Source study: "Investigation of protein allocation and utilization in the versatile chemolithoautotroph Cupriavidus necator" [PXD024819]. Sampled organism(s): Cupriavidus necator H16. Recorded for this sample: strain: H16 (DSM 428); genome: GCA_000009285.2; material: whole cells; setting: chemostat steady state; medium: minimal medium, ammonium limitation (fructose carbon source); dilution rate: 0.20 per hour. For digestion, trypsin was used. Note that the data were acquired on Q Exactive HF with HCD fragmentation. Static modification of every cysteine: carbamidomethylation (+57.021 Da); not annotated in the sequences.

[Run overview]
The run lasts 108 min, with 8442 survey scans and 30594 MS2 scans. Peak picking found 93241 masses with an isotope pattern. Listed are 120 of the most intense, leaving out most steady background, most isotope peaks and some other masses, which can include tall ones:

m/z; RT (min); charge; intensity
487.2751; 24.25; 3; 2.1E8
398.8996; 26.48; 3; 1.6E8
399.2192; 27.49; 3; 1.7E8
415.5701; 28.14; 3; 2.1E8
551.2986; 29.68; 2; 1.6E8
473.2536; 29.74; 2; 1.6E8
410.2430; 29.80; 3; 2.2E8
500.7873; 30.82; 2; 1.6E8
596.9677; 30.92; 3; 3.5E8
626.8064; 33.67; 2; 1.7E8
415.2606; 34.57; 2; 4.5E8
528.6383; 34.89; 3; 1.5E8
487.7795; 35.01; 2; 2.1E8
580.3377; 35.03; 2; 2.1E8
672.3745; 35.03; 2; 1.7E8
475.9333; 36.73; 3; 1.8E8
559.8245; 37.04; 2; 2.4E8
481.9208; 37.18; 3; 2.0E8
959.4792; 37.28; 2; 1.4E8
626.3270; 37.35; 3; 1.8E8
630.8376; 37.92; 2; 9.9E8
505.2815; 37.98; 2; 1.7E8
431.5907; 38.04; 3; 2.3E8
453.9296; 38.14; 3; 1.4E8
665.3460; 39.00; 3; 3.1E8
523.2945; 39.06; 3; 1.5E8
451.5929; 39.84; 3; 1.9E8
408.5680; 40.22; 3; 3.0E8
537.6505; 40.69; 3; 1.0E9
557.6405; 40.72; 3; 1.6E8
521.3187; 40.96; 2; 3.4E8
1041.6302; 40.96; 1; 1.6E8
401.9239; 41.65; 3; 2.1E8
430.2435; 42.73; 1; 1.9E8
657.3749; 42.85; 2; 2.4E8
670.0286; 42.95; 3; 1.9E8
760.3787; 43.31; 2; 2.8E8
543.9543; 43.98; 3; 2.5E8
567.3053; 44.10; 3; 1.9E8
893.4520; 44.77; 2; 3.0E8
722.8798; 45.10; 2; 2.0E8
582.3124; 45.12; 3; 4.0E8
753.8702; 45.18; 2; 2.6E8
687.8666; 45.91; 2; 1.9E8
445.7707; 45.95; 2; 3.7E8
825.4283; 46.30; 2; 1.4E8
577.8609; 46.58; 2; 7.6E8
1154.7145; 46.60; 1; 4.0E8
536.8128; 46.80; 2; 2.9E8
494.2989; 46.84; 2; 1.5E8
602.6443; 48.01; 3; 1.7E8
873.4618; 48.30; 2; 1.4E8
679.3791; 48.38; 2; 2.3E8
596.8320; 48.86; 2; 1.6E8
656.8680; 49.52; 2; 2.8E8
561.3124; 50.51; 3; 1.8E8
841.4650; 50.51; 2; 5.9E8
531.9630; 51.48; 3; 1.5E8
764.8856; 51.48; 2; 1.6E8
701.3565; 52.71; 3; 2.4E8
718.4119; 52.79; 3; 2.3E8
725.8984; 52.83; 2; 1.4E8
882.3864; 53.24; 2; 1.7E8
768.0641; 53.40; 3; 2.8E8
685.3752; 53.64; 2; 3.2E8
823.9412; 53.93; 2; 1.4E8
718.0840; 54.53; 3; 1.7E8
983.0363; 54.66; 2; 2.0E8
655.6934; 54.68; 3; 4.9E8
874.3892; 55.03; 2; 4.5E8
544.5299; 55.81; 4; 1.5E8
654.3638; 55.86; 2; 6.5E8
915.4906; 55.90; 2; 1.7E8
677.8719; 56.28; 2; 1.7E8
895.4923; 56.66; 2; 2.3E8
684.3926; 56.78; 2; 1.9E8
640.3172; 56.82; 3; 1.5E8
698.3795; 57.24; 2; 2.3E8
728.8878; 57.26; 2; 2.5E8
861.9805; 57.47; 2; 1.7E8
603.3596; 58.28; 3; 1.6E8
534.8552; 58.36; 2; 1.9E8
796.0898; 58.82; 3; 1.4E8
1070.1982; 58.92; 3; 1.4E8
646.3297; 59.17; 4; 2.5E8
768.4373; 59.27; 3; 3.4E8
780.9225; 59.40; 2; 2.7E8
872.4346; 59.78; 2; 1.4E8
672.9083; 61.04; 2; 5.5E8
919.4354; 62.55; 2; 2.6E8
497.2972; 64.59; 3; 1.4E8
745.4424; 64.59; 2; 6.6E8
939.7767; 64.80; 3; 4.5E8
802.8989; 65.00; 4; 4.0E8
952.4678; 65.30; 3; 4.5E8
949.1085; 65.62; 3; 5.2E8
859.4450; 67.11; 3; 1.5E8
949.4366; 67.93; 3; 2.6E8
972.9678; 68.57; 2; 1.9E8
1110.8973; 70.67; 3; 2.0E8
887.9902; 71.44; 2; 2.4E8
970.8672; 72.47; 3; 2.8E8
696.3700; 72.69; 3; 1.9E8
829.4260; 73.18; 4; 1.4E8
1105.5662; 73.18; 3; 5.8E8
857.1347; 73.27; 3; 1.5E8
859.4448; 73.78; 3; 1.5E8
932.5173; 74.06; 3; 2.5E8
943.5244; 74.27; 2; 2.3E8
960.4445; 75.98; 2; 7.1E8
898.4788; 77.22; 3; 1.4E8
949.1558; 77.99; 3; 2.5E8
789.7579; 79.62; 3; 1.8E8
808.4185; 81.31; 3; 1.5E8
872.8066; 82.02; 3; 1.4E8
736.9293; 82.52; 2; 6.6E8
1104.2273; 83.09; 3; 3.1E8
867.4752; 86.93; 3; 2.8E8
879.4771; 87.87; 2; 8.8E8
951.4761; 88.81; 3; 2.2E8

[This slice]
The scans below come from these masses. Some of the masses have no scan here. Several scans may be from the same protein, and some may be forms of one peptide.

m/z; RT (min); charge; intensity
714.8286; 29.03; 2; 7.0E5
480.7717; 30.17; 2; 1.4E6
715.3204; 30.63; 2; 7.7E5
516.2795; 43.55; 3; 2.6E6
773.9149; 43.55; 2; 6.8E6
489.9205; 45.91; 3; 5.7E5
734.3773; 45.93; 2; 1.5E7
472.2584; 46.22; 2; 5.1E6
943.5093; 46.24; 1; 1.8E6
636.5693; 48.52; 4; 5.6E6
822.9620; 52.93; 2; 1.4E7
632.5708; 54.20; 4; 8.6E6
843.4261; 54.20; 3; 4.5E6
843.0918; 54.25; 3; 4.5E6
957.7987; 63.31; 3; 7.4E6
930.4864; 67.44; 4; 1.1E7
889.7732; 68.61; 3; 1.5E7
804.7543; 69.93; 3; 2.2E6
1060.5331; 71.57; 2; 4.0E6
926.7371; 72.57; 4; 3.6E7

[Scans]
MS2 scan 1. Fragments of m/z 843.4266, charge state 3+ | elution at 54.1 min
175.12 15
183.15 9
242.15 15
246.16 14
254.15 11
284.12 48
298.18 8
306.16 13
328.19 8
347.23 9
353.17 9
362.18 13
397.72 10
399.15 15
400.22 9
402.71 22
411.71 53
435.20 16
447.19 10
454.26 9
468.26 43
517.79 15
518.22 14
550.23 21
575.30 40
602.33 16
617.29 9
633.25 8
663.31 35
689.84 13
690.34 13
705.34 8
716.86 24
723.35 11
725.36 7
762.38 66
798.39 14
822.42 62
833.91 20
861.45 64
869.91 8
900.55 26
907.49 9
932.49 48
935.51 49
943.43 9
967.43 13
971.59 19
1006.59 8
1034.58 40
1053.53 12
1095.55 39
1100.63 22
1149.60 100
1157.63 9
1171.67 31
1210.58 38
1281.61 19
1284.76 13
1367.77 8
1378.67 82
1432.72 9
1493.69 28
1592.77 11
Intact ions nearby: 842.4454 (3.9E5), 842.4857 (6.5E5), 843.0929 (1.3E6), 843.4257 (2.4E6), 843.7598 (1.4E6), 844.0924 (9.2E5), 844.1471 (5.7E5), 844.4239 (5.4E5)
Ions assigned: 175.12 = y1+ | 284.12 = int. DPA | 306.16 = y2+ | 328.19 = int. IVD | 353.17 = b6-H2O++ | 362.18 = b6++ | 399.15 = int. DPAD | 402.71 = b7-H2O++ | 411.71 = b7++ | 435.20 = y3+ | 447.19 = int. PADY | 468.26 = b8++ | 517.79 = b9++ | 518.22 = int. PADYA | 550.23 = y4+ | 575.30 = b10++ | 617.29 = int. PADYAV | 663.31 = y5+ | 689.84 = y12++ | 690.34 = y12++ iso1 | 705.34 = b6-H2O+ | 716.86 = b13++ | 723.35 = b6+ | 762.38 = y6+ | 798.39 = b14++ | 822.42 = b7+ | 833.91 = b15++ | 861.45 = y7+ | 932.49 = y8+ | 935.51 = b8+ | 1006.59 = a9+ | 1034.58 = b9+ | 1095.55 = y9+ | 1149.60 = b10+ | 1210.58 = y10+ | 1281.61 = y11+ | 1378.67 = y12+ | 1432.72 = b13+ | 1493.69 = y13+ | 1592.77 = y14+
Rank 1: NHRDVTVIVDPADYAVVLDEMR isolated at M+1
Assignment confidence: 0.99
Not ruled out: none close
From: Bifunctional purine biosynthesis protein PurH (purH, Q0KEC0)

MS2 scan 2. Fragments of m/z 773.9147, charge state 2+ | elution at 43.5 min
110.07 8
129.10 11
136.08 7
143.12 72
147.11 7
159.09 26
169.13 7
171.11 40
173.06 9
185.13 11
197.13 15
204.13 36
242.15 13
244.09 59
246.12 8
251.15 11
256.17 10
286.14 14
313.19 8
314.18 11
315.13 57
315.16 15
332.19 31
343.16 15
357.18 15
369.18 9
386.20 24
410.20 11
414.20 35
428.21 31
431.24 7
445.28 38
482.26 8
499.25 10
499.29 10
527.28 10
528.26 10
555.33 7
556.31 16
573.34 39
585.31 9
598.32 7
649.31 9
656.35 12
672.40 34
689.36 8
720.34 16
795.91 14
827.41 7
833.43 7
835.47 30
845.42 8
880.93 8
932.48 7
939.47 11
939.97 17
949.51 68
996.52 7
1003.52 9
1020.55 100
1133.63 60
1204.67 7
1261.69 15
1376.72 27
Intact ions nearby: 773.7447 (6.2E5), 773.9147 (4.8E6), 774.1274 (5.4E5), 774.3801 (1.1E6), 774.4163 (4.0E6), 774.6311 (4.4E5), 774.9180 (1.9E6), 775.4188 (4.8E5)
Ions assigned: 129.10 = y1-H2O+ | 136.08 = Imm-Y | 143.12 = a2+ | 147.11 = y1+ | 171.11 = b2+ | 173.06 = int. DG | 185.13 = int. AL | 204.13 = y2+ | 242.15 = int. QL | 244.09 = int. DGA | 256.17 = int. ALA | 286.14 = b3+ | 313.19 = int. GALA | 314.18 = y3-H2O+ | 315.16 = y3-NH3+ | 332.19 = y3+ | 343.16 = b4+ | 357.18 = int. DGAL | 386.20 = a5+ | 414.20 = b5+ | 445.28 = y4+ | 499.29 = a6+ | 527.28 = b6+ | 556.31 = y5-NH3+ | 573.34 = y5+ | 598.32 = b7+ | 672.40 = y6+ | 835.47 = y7+ | 932.48 = y8-NH3+ | 949.51 = y8+ | 1003.52 = y9-NH3+ | 1020.55 = y9+ | 1133.63 = y10+ | 1204.67 = y11+ | 1261.69 = y12+ | 1376.72 = y13+
Rank 1: AVDGALANYVQLQGK
Assignment confidence: 0.99
Not ruled out: none close
From: Bifunctional purine biosynthesis protein PurH (purH, Q0KEC0)

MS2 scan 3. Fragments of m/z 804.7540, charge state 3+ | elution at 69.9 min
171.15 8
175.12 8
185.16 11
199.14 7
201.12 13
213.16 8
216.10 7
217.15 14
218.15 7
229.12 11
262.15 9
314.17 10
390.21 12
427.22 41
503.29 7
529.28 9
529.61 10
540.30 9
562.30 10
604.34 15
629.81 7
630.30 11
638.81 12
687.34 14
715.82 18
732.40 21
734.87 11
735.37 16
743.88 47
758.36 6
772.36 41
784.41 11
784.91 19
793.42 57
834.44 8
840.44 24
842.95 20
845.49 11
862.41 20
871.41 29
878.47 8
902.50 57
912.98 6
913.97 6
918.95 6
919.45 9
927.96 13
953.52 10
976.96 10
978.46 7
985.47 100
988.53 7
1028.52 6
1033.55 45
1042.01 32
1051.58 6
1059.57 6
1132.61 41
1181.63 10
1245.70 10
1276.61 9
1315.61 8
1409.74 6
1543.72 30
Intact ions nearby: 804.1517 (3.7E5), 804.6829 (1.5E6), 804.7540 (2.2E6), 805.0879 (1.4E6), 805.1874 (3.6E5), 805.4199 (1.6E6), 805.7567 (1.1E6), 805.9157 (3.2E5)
Ions assigned: 199.14 = y2-H2O+ | 201.12 = a2+ | 217.15 = y2+ | 229.12 = b2+ | 314.17 = int. LAE | 427.22 = int. DIPT | 540.30 = int. PTIDL | 715.82 = b13++ | 772.36 = b14++ | 862.41 = b16-H2O++ | 871.41 = b16++ | 918.95 = b17-H2O++ | 919.45 = b17-H2O++ iso1 | 927.96 = b17++ | 985.47 = b18++ | 1042.01 = b19++ | 1315.61 = b12+ | 1543.72 = b14+
Rank 1: DLPEHMAALAEHDIPTIDLLVV
Assignment confidence: 0.99
Not ruled out: none close
From: Bifunctional purine biosynthesis protein PurH (purH, Q0KEC0)

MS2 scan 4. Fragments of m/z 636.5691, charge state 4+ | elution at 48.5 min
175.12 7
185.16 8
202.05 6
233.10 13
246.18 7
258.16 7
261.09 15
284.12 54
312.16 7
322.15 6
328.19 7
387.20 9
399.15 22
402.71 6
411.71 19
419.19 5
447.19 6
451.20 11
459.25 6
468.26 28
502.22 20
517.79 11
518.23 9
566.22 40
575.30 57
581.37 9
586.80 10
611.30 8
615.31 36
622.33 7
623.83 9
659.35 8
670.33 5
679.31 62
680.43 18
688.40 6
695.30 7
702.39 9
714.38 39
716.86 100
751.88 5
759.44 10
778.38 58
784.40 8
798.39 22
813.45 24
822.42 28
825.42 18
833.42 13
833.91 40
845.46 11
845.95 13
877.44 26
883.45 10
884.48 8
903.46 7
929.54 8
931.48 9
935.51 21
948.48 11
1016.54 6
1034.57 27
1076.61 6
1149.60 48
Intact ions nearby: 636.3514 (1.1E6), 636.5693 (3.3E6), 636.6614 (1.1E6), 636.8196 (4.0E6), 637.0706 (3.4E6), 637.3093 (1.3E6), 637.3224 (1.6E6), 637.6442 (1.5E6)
Ions assigned: 175.12 = y1+ | 258.16 = y2-CH4SO+ | 284.12 = int. DPA | 312.16 = int. VDP | 322.15 = y2+ | 328.19 = int. IVD | 387.20 = y3-CH4SO+ | 399.15 = int. DPAD | 402.71 = b7-H2O++ | 411.71 = b7++ | 447.19 = int. PADY | 451.20 = y3+ | 459.25 = b8-H2O++ | 468.26 = b8++ | 502.22 = y4-CH4SO+ | 517.79 = b9++ | 518.23 = int. PADYA | 566.22 = y4+ | 575.30 = b10++ | 615.31 = y5-CH4SO+ | 623.83 = b11++ | 659.35 = b12++ | 679.31 = y5+ | 714.38 = y6-CH4SO+ | 716.86 = b13++ | 778.38 = y6+ | 798.39 = b14++ | 813.45 = y7-CH4SO+ | 822.42 = b7+ | 833.91 = b15++ | 877.44 = y7+ | 883.45 = b16++ | 884.48 = y8-CH4SO+ | 935.51 = b8+ | 948.48 = y8+ | 1034.57 = b9+ | 1149.60 = b10+
Rank 1: NHRDVTVIVDPADYAVVLDEM(+15.99)R
Assignment confidence: 0.99
Not ruled out: none close
From: Bifunctional purine biosynthesis protein PurH (purH, Q0KEC0)
Probable co-eluting peptide: AM(+15.99)DTFIHFGIAAGTQALK (3+), giving 688.40 = y7+ | 759.44 = y8+ | 929.54 = y10+ | 1076.61 = y11+

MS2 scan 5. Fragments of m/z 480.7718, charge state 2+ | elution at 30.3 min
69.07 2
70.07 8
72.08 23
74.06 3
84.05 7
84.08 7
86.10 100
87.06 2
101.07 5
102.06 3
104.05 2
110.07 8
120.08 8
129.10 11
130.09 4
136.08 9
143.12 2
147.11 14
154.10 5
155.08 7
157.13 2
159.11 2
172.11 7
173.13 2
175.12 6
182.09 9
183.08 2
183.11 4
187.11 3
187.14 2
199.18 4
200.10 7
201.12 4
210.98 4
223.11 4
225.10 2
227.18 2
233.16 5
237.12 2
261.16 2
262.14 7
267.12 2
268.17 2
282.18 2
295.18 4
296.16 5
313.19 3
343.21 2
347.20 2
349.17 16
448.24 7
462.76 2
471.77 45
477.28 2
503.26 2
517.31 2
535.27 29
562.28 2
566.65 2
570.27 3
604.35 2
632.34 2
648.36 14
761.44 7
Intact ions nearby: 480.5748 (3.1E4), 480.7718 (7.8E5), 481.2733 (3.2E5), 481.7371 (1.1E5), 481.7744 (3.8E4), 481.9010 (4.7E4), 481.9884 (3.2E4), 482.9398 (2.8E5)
Ions assigned: 72.08 = Imm-V | 84.05 = Imm-Q-NH3 | 84.08 = Imm-K-NH3 | 86.10 = Imm-L/I | 101.07 = a1+ | 129.10 = y1-H2O+ | 130.09 = y1-NH3+ | 147.11 = y1+ | 159.11 = int. SV-CO | 172.11 = a2+ | 173.13 = int. LS-CO | 182.09 = b2-H2O+ | 183.08 = b2-NH3+ | 183.11 = int. LS-H2O | 187.11 = int. SV | 199.18 = int. LL-CO | 200.10 = b2+ | 201.12 = int. LS | 227.18 = int. LL | 262.14 = y2+ | 295.18 = b3-H2O+ | 296.16 = b3-NH3+ | 313.19 = b3+ | 349.17 = y3+ | 448.24 = y4+ | 471.77 = precursor-H2O++ | 535.27 = y5+ | 648.36 = y6+ | 761.44 = y7+
Rank 1: QALLSVSDK
Assignment confidence: 0.99
Not ruled out: none close
From: Bifunctional purine biosynthesis protein PurH (purH, Q0KEC0)

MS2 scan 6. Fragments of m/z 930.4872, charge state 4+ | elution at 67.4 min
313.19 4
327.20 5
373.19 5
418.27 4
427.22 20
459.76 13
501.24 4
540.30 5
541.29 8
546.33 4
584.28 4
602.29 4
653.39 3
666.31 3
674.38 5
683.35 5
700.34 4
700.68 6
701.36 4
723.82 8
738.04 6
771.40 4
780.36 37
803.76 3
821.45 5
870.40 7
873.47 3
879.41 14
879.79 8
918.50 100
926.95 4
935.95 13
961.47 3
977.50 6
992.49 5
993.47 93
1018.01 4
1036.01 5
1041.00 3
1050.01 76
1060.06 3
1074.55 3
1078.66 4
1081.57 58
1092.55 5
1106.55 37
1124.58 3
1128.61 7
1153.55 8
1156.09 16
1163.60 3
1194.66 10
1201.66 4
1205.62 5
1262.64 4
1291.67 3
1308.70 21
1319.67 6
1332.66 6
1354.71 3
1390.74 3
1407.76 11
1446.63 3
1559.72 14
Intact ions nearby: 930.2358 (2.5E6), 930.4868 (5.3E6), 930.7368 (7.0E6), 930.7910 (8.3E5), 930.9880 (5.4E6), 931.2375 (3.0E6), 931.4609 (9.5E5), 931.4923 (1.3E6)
Ions assigned: 313.19 = int. VVN | 327.20 = int. VNL | 373.19 = int. PFQ | 418.27 = y4+ | 427.22 = int. DIPT | 459.76 = y8++ | 501.24 = int. PFQQ | 540.30 = int. PTIDL | 541.29 = y9++ | 546.33 = y5+ | 602.29 = int. PFQQT | 653.39 = int. PTIDLL | 666.31 = b12++ | 674.38 = y6+ | 700.34 = b19+++ | 700.68 = b19+++ iso1 | 701.36 = int. PFQQTV | 723.82 = b13++ | 738.04 = b20+++ | 780.36 = b14++ | 821.45 = y7+ | 870.40 = b16-H2O++ | 879.41 = b16++ | 879.79 = b24+++ | 918.50 = y8+ | 926.95 = b17-H2O++ | 935.95 = b17++ | 993.47 = b18++ | 1041.00 = b19-H2O++ | 1050.01 = b19++ | 1081.57 = y9+ | 1106.55 = b20++ | 1156.09 = b21++ | 1194.66 = y10+ | 1205.62 = b22++ | 1262.64 = b23++ | 1291.67 = y11-NH3+ | 1308.70 = y11+ | 1390.74 = y12-NH3+ | 1407.76 = y12+ | 1446.63 = b13+ | 1559.72 = b14+
Rank 1: DLPEHM(+15.99)AALAEHDIPTIDLLVVNLYPFQQTVAK isolated at M+1
Assignment confidence: 0.98
Not ruled out: none close
From: Bifunctional purine biosynthesis protein PurH (purH, Q0KEC0)

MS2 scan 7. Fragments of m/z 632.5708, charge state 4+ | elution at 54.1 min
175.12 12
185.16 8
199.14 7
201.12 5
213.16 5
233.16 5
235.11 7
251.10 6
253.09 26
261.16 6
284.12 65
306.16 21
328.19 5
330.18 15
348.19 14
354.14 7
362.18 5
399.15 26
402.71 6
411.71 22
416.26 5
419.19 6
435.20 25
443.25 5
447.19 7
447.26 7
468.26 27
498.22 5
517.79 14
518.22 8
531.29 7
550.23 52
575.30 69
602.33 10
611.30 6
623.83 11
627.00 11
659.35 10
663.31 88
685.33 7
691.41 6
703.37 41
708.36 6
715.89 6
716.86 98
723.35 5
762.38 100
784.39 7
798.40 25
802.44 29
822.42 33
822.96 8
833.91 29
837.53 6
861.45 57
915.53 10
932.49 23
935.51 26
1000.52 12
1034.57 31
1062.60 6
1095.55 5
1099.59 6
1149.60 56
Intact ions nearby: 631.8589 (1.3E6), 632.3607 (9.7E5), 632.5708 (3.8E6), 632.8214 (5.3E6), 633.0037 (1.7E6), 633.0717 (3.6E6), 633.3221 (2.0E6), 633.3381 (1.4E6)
Relative to scan 4, the neutral mass is about 15.99 Da lighter. Shared peaks include that scan's b10+, b10++, b11++, b12++, b13++, b14++, b15++ and y1+. Shifted by that mass: that scan's y2+ to 306.16, y3+ to 435.20, y4+ to 550.23, y5+ to 663.31, y6+ to 762.38.
Ions assigned: 175.12 = y1+ | 185.16 = int. VI-CO | 199.14 = int. VV | 201.12 = int. VT | 213.16 = int. VI | 235.11 = int. YA | 284.12 = int. DPA | 306.16 = y2+ | 328.19 = int. IVD | 362.18 = b6++ | 399.15 = int. DPAD | 402.71 = b7-H2O++ | 411.71 = b7++ | 435.20 = y3+ | 447.19 = int. PADY | 468.26 = b8++ | 517.79 = b9++ | 518.22 = int. PADYA | 550.23 = y4+ | 575.30 = b10++ | 623.83 = b11++ | 659.35 = b12++ | 663.31 = y5+ | 716.86 = b13++ | 723.35 = b6+ | 762.38 = y6+ | 798.40 = b14++ | 822.42 = b7+ | 833.91 = b15++ | 861.45 = y7+ | 932.49 = y8+ | 935.51 = b8+ | 1034.57 = b9+ | 1095.55 = y9+ | 1149.60 = b10+
Rank 1: NHRDVTVIVDPADYAVVLDEMR
Assignment confidence: 0.99
Not ruled out: none close
From: Bifunctional purine biosynthesis protein PurH (purH, Q0KEC0)
Probable co-eluting peptide: DHTLFALVDGHVQFAVK (3+), giving 253.09 = b2+ | 354.14 = b3+ | 685.33 = b6+ | 691.41 = y6+ | 1000.52 = y9+ | 1099.59 = y10+

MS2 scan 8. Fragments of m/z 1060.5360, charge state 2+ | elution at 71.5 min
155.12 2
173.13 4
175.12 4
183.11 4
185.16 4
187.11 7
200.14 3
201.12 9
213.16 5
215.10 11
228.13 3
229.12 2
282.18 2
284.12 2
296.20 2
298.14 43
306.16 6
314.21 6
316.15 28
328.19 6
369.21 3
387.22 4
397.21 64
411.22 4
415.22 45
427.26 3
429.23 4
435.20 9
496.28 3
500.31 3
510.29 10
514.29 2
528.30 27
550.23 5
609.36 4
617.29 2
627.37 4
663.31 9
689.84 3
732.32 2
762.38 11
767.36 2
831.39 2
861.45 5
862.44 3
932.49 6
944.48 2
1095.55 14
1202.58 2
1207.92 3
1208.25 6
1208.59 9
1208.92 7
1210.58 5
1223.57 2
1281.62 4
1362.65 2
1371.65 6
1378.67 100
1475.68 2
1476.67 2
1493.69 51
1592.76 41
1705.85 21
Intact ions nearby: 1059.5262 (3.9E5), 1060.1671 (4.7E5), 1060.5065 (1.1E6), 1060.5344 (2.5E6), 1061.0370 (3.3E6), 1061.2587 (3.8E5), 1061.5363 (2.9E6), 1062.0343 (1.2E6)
Compared with scan 7, the neutral mass is about 407.20 Da lighter. The peaks in common include that scan's y2+, y3+, y4+, y5+, y6+, y7+, y8+ and y9+. Moved by the same mass: scan 7's b6+ to 316.15 (b3+ here), b7+ to 415.22 (b4+ here), b8+ to 528.30 (b5+ here), b9+ to 627.37 (b6+ here).
Ions assigned: 173.13 = int. VT-CO | 175.12 = y1+ | 183.11 = int. VT-H2O | 185.16 = int. VI-CO | 187.11 = a2+ | 201.12 = int. VT | 213.16 = int. VI | 215.10 = b2+ | 229.12 = int. LD | 284.12 = int. DPA | 296.20 = int. TVI-H2O | 298.14 = b3-H2O+ | 306.16 = y2+ | 314.21 = int. TVI | 316.15 = b3+ | 328.19 = int. IVD | 387.22 = a4+ | 397.21 = b4-H2O+ | 415.22 = b4+ | 427.26 = int. VIVD | 435.20 = y3+ | 500.31 = a5+ | 510.29 = b5-H2O+ | 528.30 = b5+ | 550.23 = y4+ | 609.36 = b6-H2O+ | 617.29 = int. PADYAV | 627.37 = b6+ | 663.31 = y5+ | 689.84 = y12++ | 762.38 = y6+ | 861.45 = y7+ | 932.49 = y8+ | 944.48 = y17-H2O++ | 1095.55 = y9+ | 1210.58 = y10+ | 1281.62 = y11+ | 1378.67 = y12+ | 1475.68 = y13-H2O+ | 1476.67 = y13-NH3+ | 1493.69 = y13+ | 1592.76 = y14+ | 1705.85 = y15+
Rank 1: DVTVIVDPADYAVVLDEMR
Assignment confidence: 0.99
Not ruled out: none close
From: Bifunctional purine biosynthesis protein PurH (purH, Q0KEC0)

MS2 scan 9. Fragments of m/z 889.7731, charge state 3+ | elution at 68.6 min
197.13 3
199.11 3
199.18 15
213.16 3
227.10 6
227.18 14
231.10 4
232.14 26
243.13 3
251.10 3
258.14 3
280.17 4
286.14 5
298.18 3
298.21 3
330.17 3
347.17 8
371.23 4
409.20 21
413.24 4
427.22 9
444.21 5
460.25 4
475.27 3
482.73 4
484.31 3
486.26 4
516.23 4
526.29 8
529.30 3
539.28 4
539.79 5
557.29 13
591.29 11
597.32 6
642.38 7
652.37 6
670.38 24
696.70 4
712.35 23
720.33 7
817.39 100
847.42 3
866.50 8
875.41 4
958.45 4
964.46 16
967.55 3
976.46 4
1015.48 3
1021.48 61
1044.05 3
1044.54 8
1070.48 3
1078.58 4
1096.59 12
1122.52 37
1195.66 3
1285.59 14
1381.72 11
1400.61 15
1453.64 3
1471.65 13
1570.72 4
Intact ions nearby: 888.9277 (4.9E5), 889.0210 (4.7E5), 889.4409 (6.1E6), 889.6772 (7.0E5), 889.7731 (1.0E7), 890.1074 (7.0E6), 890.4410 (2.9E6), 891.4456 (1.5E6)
Ions assigned: 197.13 = int. PV | 199.11 = int. PE-CO | 199.18 = a2+ | 227.10 = int. PE | 227.18 = b2+ | 231.10 = int. TE | 232.14 = y2+ | 258.14 = int. SGL | 280.17 = int. PVT-H2O | 286.14 = int. VAD | 298.18 = int. PVT | 298.21 = b3+ | 330.17 = int. VTE | 347.17 = y3+ | 409.20 = y7++ | 413.24 = b4+ | 427.22 = int. PVTE | 460.25 = y4+ | 482.73 = y8++ | 526.29 = int. PVTEV | 529.30 = a6+ | 539.28 = b6-H2O+ | 557.29 = b6+ | 591.29 = y5+ | 597.32 = int. PVTEVA | 642.38 = a7+ | 652.37 = b7-H2O+ | 670.38 = b7+ | 720.33 = y6+ | 817.39 = y7+ | 866.50 = b9+ | 964.46 = y8+ | 967.55 = b10+ | 1021.48 = y9+ | 1078.58 = b11-H2O+ | 1096.59 = b11+ | 1122.52 = y10+ | 1195.66 = b12+ | 1285.59 = y11+ | 1381.72 = b14+ | 1400.61 = y12+ | 1453.64 = y13-H2O+ | 1471.65 = y13+ | 1570.72 = y14+
Rank 1: LLADSGLPVTEVADYTGFPEMLDGR isolated at M+1
Assignment confidence: 0.99
Not ruled out: none close
From: Bifunctional purine biosynthesis protein PurH (purH, Q0KEC0)

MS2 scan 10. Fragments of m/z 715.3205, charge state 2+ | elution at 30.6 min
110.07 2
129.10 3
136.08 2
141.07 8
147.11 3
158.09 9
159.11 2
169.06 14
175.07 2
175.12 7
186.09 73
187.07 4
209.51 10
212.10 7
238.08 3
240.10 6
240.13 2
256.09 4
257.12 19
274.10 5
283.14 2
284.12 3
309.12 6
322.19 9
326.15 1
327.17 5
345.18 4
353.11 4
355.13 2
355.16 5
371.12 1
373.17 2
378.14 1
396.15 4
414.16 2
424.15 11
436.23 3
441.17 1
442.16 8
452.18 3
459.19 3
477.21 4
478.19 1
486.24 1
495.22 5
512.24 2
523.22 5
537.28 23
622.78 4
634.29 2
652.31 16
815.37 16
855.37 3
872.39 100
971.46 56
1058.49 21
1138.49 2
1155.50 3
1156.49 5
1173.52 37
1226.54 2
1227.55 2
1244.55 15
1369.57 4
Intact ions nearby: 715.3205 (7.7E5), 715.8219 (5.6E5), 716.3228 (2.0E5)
Ions assigned: 136.08 = Imm-Y | 158.09 = a2+ | 169.06 = b2-NH3+ | 175.12 = y1+ | 186.09 = b2+ | 187.07 = int. AN(+0.98) | 240.10 = b3-NH3+ | 256.09 = int. AN(+0.98)S-H2O | 257.12 = b3+ | 274.10 = int. AN(+0.98)S | 322.19 = y2+ | 355.13 = b4-NH3+ | 373.17 = int. AN(+0.98)SV | 436.23 = y3+ | 441.17 = b5-H2O+ | 442.16 = b5-NH3+ | 459.19 = b5+ | 478.19 = int. DTNF | 486.24 = y8++ | 537.28 = y4+ | 622.78 = y11++ | 634.29 = y5-H2O+ | 652.31 = y5+ | 815.37 = y6+ | 855.37 = y7-NH3+ | 872.39 = y7+ | 971.46 = y8+ | 1058.49 = y9+ | 1155.50 = y10-H2O+ | 1156.49 = y10-NH3+ | 1173.52 = y10+ | 1226.54 = y11-H2O+ | 1227.55 = y11-H2O+ iso1 | 1244.55 = y11+
Rank 1: ANAN(+0.98)SVGYDTNFR
Assignment confidence: 0.99
Not ruled out: none close
From: Bifunctional purine biosynthesis protein PurH (purH, Q0KEC0)

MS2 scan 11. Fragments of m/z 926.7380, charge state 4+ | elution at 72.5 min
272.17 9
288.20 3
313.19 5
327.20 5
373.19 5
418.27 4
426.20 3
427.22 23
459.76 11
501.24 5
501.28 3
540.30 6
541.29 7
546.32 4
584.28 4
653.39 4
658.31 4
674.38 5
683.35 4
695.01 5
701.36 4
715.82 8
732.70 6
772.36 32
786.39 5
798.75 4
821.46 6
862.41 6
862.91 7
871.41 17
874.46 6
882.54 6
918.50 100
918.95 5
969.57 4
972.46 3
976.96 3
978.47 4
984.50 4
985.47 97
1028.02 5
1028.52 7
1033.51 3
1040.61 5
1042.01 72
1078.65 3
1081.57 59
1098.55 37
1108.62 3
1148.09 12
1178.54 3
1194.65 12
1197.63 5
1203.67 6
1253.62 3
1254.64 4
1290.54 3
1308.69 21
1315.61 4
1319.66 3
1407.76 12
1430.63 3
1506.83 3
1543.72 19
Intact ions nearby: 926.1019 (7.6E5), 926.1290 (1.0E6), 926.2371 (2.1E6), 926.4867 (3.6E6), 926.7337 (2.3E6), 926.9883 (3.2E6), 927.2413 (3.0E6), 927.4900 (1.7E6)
Ions assigned: 313.19 = int. VVN | 327.20 = int. VNL | 373.19 = int. PFQ | 418.27 = y4+ | 427.22 = int. DIPT | 459.76 = y8++ | 501.24 = int. PFQQ | 540.30 = int. PTIDL | 541.29 = y9++ | 546.32 = y5+ | 653.39 = int. PTIDLL | 658.31 = b12++ | 674.38 = y6+ | 695.01 = b19+++ | 701.36 = int. PFQQTV | 715.82 = b13++ | 732.70 = b20+++ | 772.36 = b14++ | 798.75 = b22+++ | 862.41 = b16-H2O++ | 862.91 = b16-H2O++ iso1 | 871.41 = b16++ | 874.46 = b24+++ | 918.50 = y8+ | 918.95 = b17-H2O++ | 978.47 = b9+ | 985.47 = b18++ | 1042.01 = b19++ | 1081.57 = y9+ | 1098.55 = b20++ | 1148.09 = b21++ | 1178.54 = b11+ | 1194.65 = y10+ | 1254.64 = b23++ | 1308.69 = y11+ | 1315.61 = b12+ | 1407.76 = y12+ | 1430.63 = b13+ | 1506.83 = y13+ | 1543.72 = b14+
Rank 1: DLPEHMAALAEHDIPTIDLLVVNLYPFQQTVAK isolated at M+2
Assignment confidence: 0.99
Not ruled out: none close
From: Bifunctional purine biosynthesis protein PurH (purH, Q0KEC0)

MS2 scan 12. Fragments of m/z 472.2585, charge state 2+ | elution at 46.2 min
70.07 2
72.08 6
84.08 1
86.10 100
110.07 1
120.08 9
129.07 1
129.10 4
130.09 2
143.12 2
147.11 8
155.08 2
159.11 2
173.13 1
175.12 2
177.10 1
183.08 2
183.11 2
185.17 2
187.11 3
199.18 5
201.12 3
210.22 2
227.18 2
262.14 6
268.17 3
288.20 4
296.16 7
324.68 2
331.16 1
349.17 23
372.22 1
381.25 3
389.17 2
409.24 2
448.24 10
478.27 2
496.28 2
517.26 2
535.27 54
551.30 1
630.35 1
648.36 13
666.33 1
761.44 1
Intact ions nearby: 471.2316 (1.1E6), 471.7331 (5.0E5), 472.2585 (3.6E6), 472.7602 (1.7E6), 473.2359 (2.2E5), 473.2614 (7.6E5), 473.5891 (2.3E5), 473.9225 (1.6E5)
Compared with scan 5, the neutral mass is about 17.03 Da lighter. Recurring here: scan 5's y1+, y2+, y3+, y4+, y5+, y6+ and y7+. Shifted by that mass: scan 5's b2+ to 183.08, b3+ to 296.16.
Ions assigned: 72.08 = Imm-V | 84.08 = Imm-K-NH3 | 86.10 = Imm-L/I | 129.10 = y1-H2O+ | 130.09 = y1-NH3+ | 147.11 = y1+ | 155.08 = a2+ | 159.11 = int. SV-CO | 173.13 = int. LS-CO | 183.08 = b2+ | 183.11 = int. LS-H2O | 187.11 = int. SV | 199.18 = int. LL-CO | 201.12 = int. LS | 227.18 = int. LL | 262.14 = y2+ | 268.17 = a3+ | 296.16 = b3+ | 324.68 = y6++ | 331.16 = y3-H2O+ | 349.17 = y3+ | 372.22 = y7-H2O++ | 381.25 = a4+ | 389.17 = int. SVSD | 409.24 = b4+ | 448.24 = y4+ | 478.27 = b5-H2O+ | 496.28 = b5+ | 517.26 = y5-H2O+ | 535.27 = y5+ | 630.35 = y6-H2O+ | 648.36 = y6+ | 761.44 = y7+
Rank 1: (-17.03)-QALLSVSDK
Assignment confidence: 0.99
Not ruled out: none close
From: Bifunctional purine biosynthesis protein PurH (purH, Q0KEC0)

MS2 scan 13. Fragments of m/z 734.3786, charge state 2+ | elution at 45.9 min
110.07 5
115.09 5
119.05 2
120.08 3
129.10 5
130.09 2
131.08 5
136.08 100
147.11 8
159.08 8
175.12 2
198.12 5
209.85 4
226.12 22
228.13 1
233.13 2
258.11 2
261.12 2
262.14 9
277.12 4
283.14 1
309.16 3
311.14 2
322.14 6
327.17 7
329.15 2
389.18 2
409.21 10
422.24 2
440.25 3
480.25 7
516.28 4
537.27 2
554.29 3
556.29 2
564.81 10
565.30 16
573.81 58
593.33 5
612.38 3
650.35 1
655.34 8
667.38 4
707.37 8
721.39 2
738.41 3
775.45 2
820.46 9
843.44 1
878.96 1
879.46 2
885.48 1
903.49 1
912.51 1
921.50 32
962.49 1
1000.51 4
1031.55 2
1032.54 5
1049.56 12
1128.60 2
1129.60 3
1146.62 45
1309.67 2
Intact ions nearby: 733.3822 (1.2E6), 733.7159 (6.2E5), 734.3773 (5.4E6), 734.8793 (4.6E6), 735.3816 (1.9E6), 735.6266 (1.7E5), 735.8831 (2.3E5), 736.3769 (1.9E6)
Ions assigned: 120.08 = Imm-F | 129.10 = y1-H2O+ | 130.09 = y1-NH3+ | 131.08 = a2+ | 136.08 = Imm-Y | 147.11 = y1+ | 159.08 = b2+ | 198.12 = int. PQ-CO | 226.12 = int. PQ | 228.13 = int. LN | 233.13 = int. YP-CO | 261.12 = int. YP | 262.14 = y2+ | 309.16 = int. PQT-H2O | 322.14 = b3+ | 327.17 = int. PQT | 389.18 = int. YPQ | 409.21 = y3+ | 440.25 = int. PQTL | 480.25 = y4+ | 516.28 = y9-H2O++ | 554.29 = int. PQTLN | 564.81 = y10-H2O++ | 565.30 = y10-NH3++ | 573.81 = y10++ | 593.33 = y5+ | 655.34 = y11++ | 667.38 = int. PQTLNL | 707.37 = y6+ | 820.46 = y7+ | 903.49 = y8-H2O+ | 921.50 = y8+ | 1031.55 = y9-H2O+ | 1032.54 = y9-NH3+ | 1049.56 = y9+ | 1128.60 = y10-H2O+ | 1129.60 = y10-NH3+ | 1146.62 = y10+ | 1309.67 = y11+
Rank 1: SAYPQTLNLAFDK
Assignment confidence: 0.99
Not ruled out: none close
From: Bifunctional purine biosynthesis protein PurH (purH, Q0KEC0)
Probable co-eluting peptide: EGAALAFAHGFNVHYGAVIPR (3+), giving 175.12 = y1+ | 258.11 = b3+ | 329.15 = b4+ | 612.38 = y6+ | 775.45 = y7+ | 912.51 = y8+

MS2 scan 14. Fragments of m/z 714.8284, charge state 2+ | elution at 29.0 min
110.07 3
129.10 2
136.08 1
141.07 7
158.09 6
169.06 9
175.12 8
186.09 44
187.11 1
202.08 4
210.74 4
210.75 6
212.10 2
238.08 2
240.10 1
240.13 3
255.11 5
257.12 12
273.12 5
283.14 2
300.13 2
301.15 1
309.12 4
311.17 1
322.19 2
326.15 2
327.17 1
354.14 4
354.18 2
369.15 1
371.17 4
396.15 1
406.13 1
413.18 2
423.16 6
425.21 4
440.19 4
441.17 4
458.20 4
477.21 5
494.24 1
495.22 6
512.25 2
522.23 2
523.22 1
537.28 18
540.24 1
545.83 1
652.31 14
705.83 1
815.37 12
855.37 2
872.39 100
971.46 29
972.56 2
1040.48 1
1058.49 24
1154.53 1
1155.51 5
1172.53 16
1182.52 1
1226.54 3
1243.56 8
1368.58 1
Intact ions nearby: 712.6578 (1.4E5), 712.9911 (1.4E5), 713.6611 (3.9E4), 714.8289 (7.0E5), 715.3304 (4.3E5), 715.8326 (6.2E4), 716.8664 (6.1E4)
Compared with scan 10, this peptide measures about 0.98 Da lighter. Recurring here: scan 10's y1+, y2+, y4+, y5+, y6+, y7+, y8+ and y9+. Moved by the same mass: scan 10's b5+ to 458.20, y10+ to 1172.53, y11+ to 1243.56.
Ions assigned: 136.08 = Imm-Y | 158.09 = a2+ | 169.06 = b2-NH3+ | 175.12 = y1+ | 186.09 = b2+ | 187.11 = int. SV | 202.08 = int. NS | 240.10 = b3-NH3+ | 255.11 = int. ANS-H2O | 257.12 = b3+ | 273.12 = int. ANS | 283.14 = int. NSV-H2O | 300.13 = int. NAN | 301.15 = int. NSV | 322.19 = y2+ | 354.14 = b4-NH3+ | 371.17 = b4+ | 440.19 = b5-H2O+ | 441.17 = b5-NH3+ | 458.20 = b5+ | 537.28 = y4+ | 540.24 = b6-NH3+ | 652.31 = y5+ | 705.83 = precursor-H2O++ | 815.37 = y6+ | 872.39 = y7+ | 971.46 = y8+ | 1040.48 = y9-H2O+ | 1058.49 = y9+ | 1154.53 = y10-H2O+ | 1155.51 = y10-NH3+ | 1172.53 = y10+ | 1226.54 = y11-NH3+ | 1243.56 = y11+
Rank 1: ANANSVGYDTNFR
Assignment confidence: 0.99
Not ruled out: none close
From: Bifunctional purine biosynthesis protein PurH (purH, Q0KEC0)

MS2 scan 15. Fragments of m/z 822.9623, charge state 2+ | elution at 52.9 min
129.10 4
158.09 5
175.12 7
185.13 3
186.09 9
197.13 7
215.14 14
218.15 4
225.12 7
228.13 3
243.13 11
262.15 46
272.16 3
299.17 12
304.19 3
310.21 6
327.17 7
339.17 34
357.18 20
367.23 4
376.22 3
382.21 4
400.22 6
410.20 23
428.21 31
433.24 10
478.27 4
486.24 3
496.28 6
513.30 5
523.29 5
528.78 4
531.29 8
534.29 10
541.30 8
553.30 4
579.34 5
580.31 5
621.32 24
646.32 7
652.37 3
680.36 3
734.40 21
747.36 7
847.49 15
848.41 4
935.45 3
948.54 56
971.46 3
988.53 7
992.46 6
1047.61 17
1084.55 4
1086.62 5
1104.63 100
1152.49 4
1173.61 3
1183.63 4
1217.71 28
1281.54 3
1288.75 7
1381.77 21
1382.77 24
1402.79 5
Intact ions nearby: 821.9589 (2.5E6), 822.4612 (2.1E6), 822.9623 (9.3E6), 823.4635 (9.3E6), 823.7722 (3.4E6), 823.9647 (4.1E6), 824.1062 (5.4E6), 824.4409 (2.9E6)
Ions assigned: 129.10 = y1-H2O+ | 158.09 = int. NA-CO | 185.13 = int. AL | 186.09 = int. NA | 215.14 = a2+ | 218.15 = y2+ | 225.12 = b2-H2O+ | 228.13 = int. LN | 243.13 = b2+ | 299.17 = int. LNA | 339.17 = b3-H2O+ | 357.18 = b3+ | 376.22 = y4+ | 400.22 = a4+ | 410.20 = b4-H2O+ | 428.21 = b4+ | 433.24 = y5+ | 513.30 = a5+ | 523.29 = b5-H2O+ | 534.29 = y6+ | 541.30 = b5+ | 580.31 = b6-H2O+ | 621.32 = y7+ | 680.36 = b7-NH3+ | 734.40 = y8+ | 847.49 = y9+ | 948.54 = y10+ | 1047.61 = y11+ | 1086.62 = y12-H2O+ | 1104.63 = y12+ | 1217.71 = y13+ | 1288.75 = y14+ | 1402.79 = y15+
Rank 1: ELNALGVTLLSTGGTAK
Assignment confidence: 0.99
Not ruled out: none close
From: Bifunctional purine biosynthesis protein PurH (purH, Q0KEC0)
Probable co-eluting peptide: AM(+15.99)EEPLRQIVLNAGEEASVVVAK (3+), giving 971.46 = b8+ | 988.53 = y10+ | 1084.55 = b9+ | 1173.61 = y12+

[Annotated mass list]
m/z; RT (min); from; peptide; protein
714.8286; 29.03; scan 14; ANANSVGYDTNFR; purH
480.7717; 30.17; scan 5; QALLSVSDK; purH
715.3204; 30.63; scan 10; ANAN(+0.98)SVGYDTNFR; purH
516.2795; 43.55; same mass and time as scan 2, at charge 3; AVDGALANYVQLQGK; purH
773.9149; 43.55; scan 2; AVDGALANYVQLQGK; purH
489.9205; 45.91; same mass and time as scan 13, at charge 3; SAYPQTLNLAFDK; purH
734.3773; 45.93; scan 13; SAYPQTLNLAFDK; purH
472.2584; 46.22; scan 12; (-17.03)-QALLSVSDK; purH
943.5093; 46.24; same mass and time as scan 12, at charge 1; (-17.03)-QALLSVSDK; purH
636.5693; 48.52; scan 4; NHRDVTVIVDPADYAVVLDEM(+15.99)R; purH
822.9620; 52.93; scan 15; ELNALGVTLLSTGGTAK; purH
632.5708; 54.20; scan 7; NHRDVTVIVDPADYAVVLDEMR; purH
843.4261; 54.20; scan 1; NHRDVTVIVDPADYAVVLDEMR isolated at M+1; purH
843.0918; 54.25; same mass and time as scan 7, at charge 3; NHRDVTVIVDPADYAVVLDEMR; purH
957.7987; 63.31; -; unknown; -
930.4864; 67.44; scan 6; DLPEHM(+15.99)AALAEHDIPTIDLLVVNLYPFQQTVAK isolated at M+1; purH
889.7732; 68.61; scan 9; LLADSGLPVTEVADYTGFPEMLDGR isolated at M+1; purH
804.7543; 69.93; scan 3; DLPEHMAALAEHDIPTIDLLVV; purH
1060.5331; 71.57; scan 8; DVTVIVDPADYAVVLDEMR; purH
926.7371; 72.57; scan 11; DLPEHMAALAEHDIPTIDLLVVNLYPFQQTVAK isolated at M+2; purH

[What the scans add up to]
- Scans 1, 2, 3, 4, 5, 6, 7, 8, 9, 10, 11, 12, 13, 14 and 15: 10 peptides of Bifunctional purine biosynthesis protein PurH (purH, Q0KEC0). These scans cover residues 4-12, 21-62, 79-111, 137-171, 204-216 and 238-252 of its 524 residues.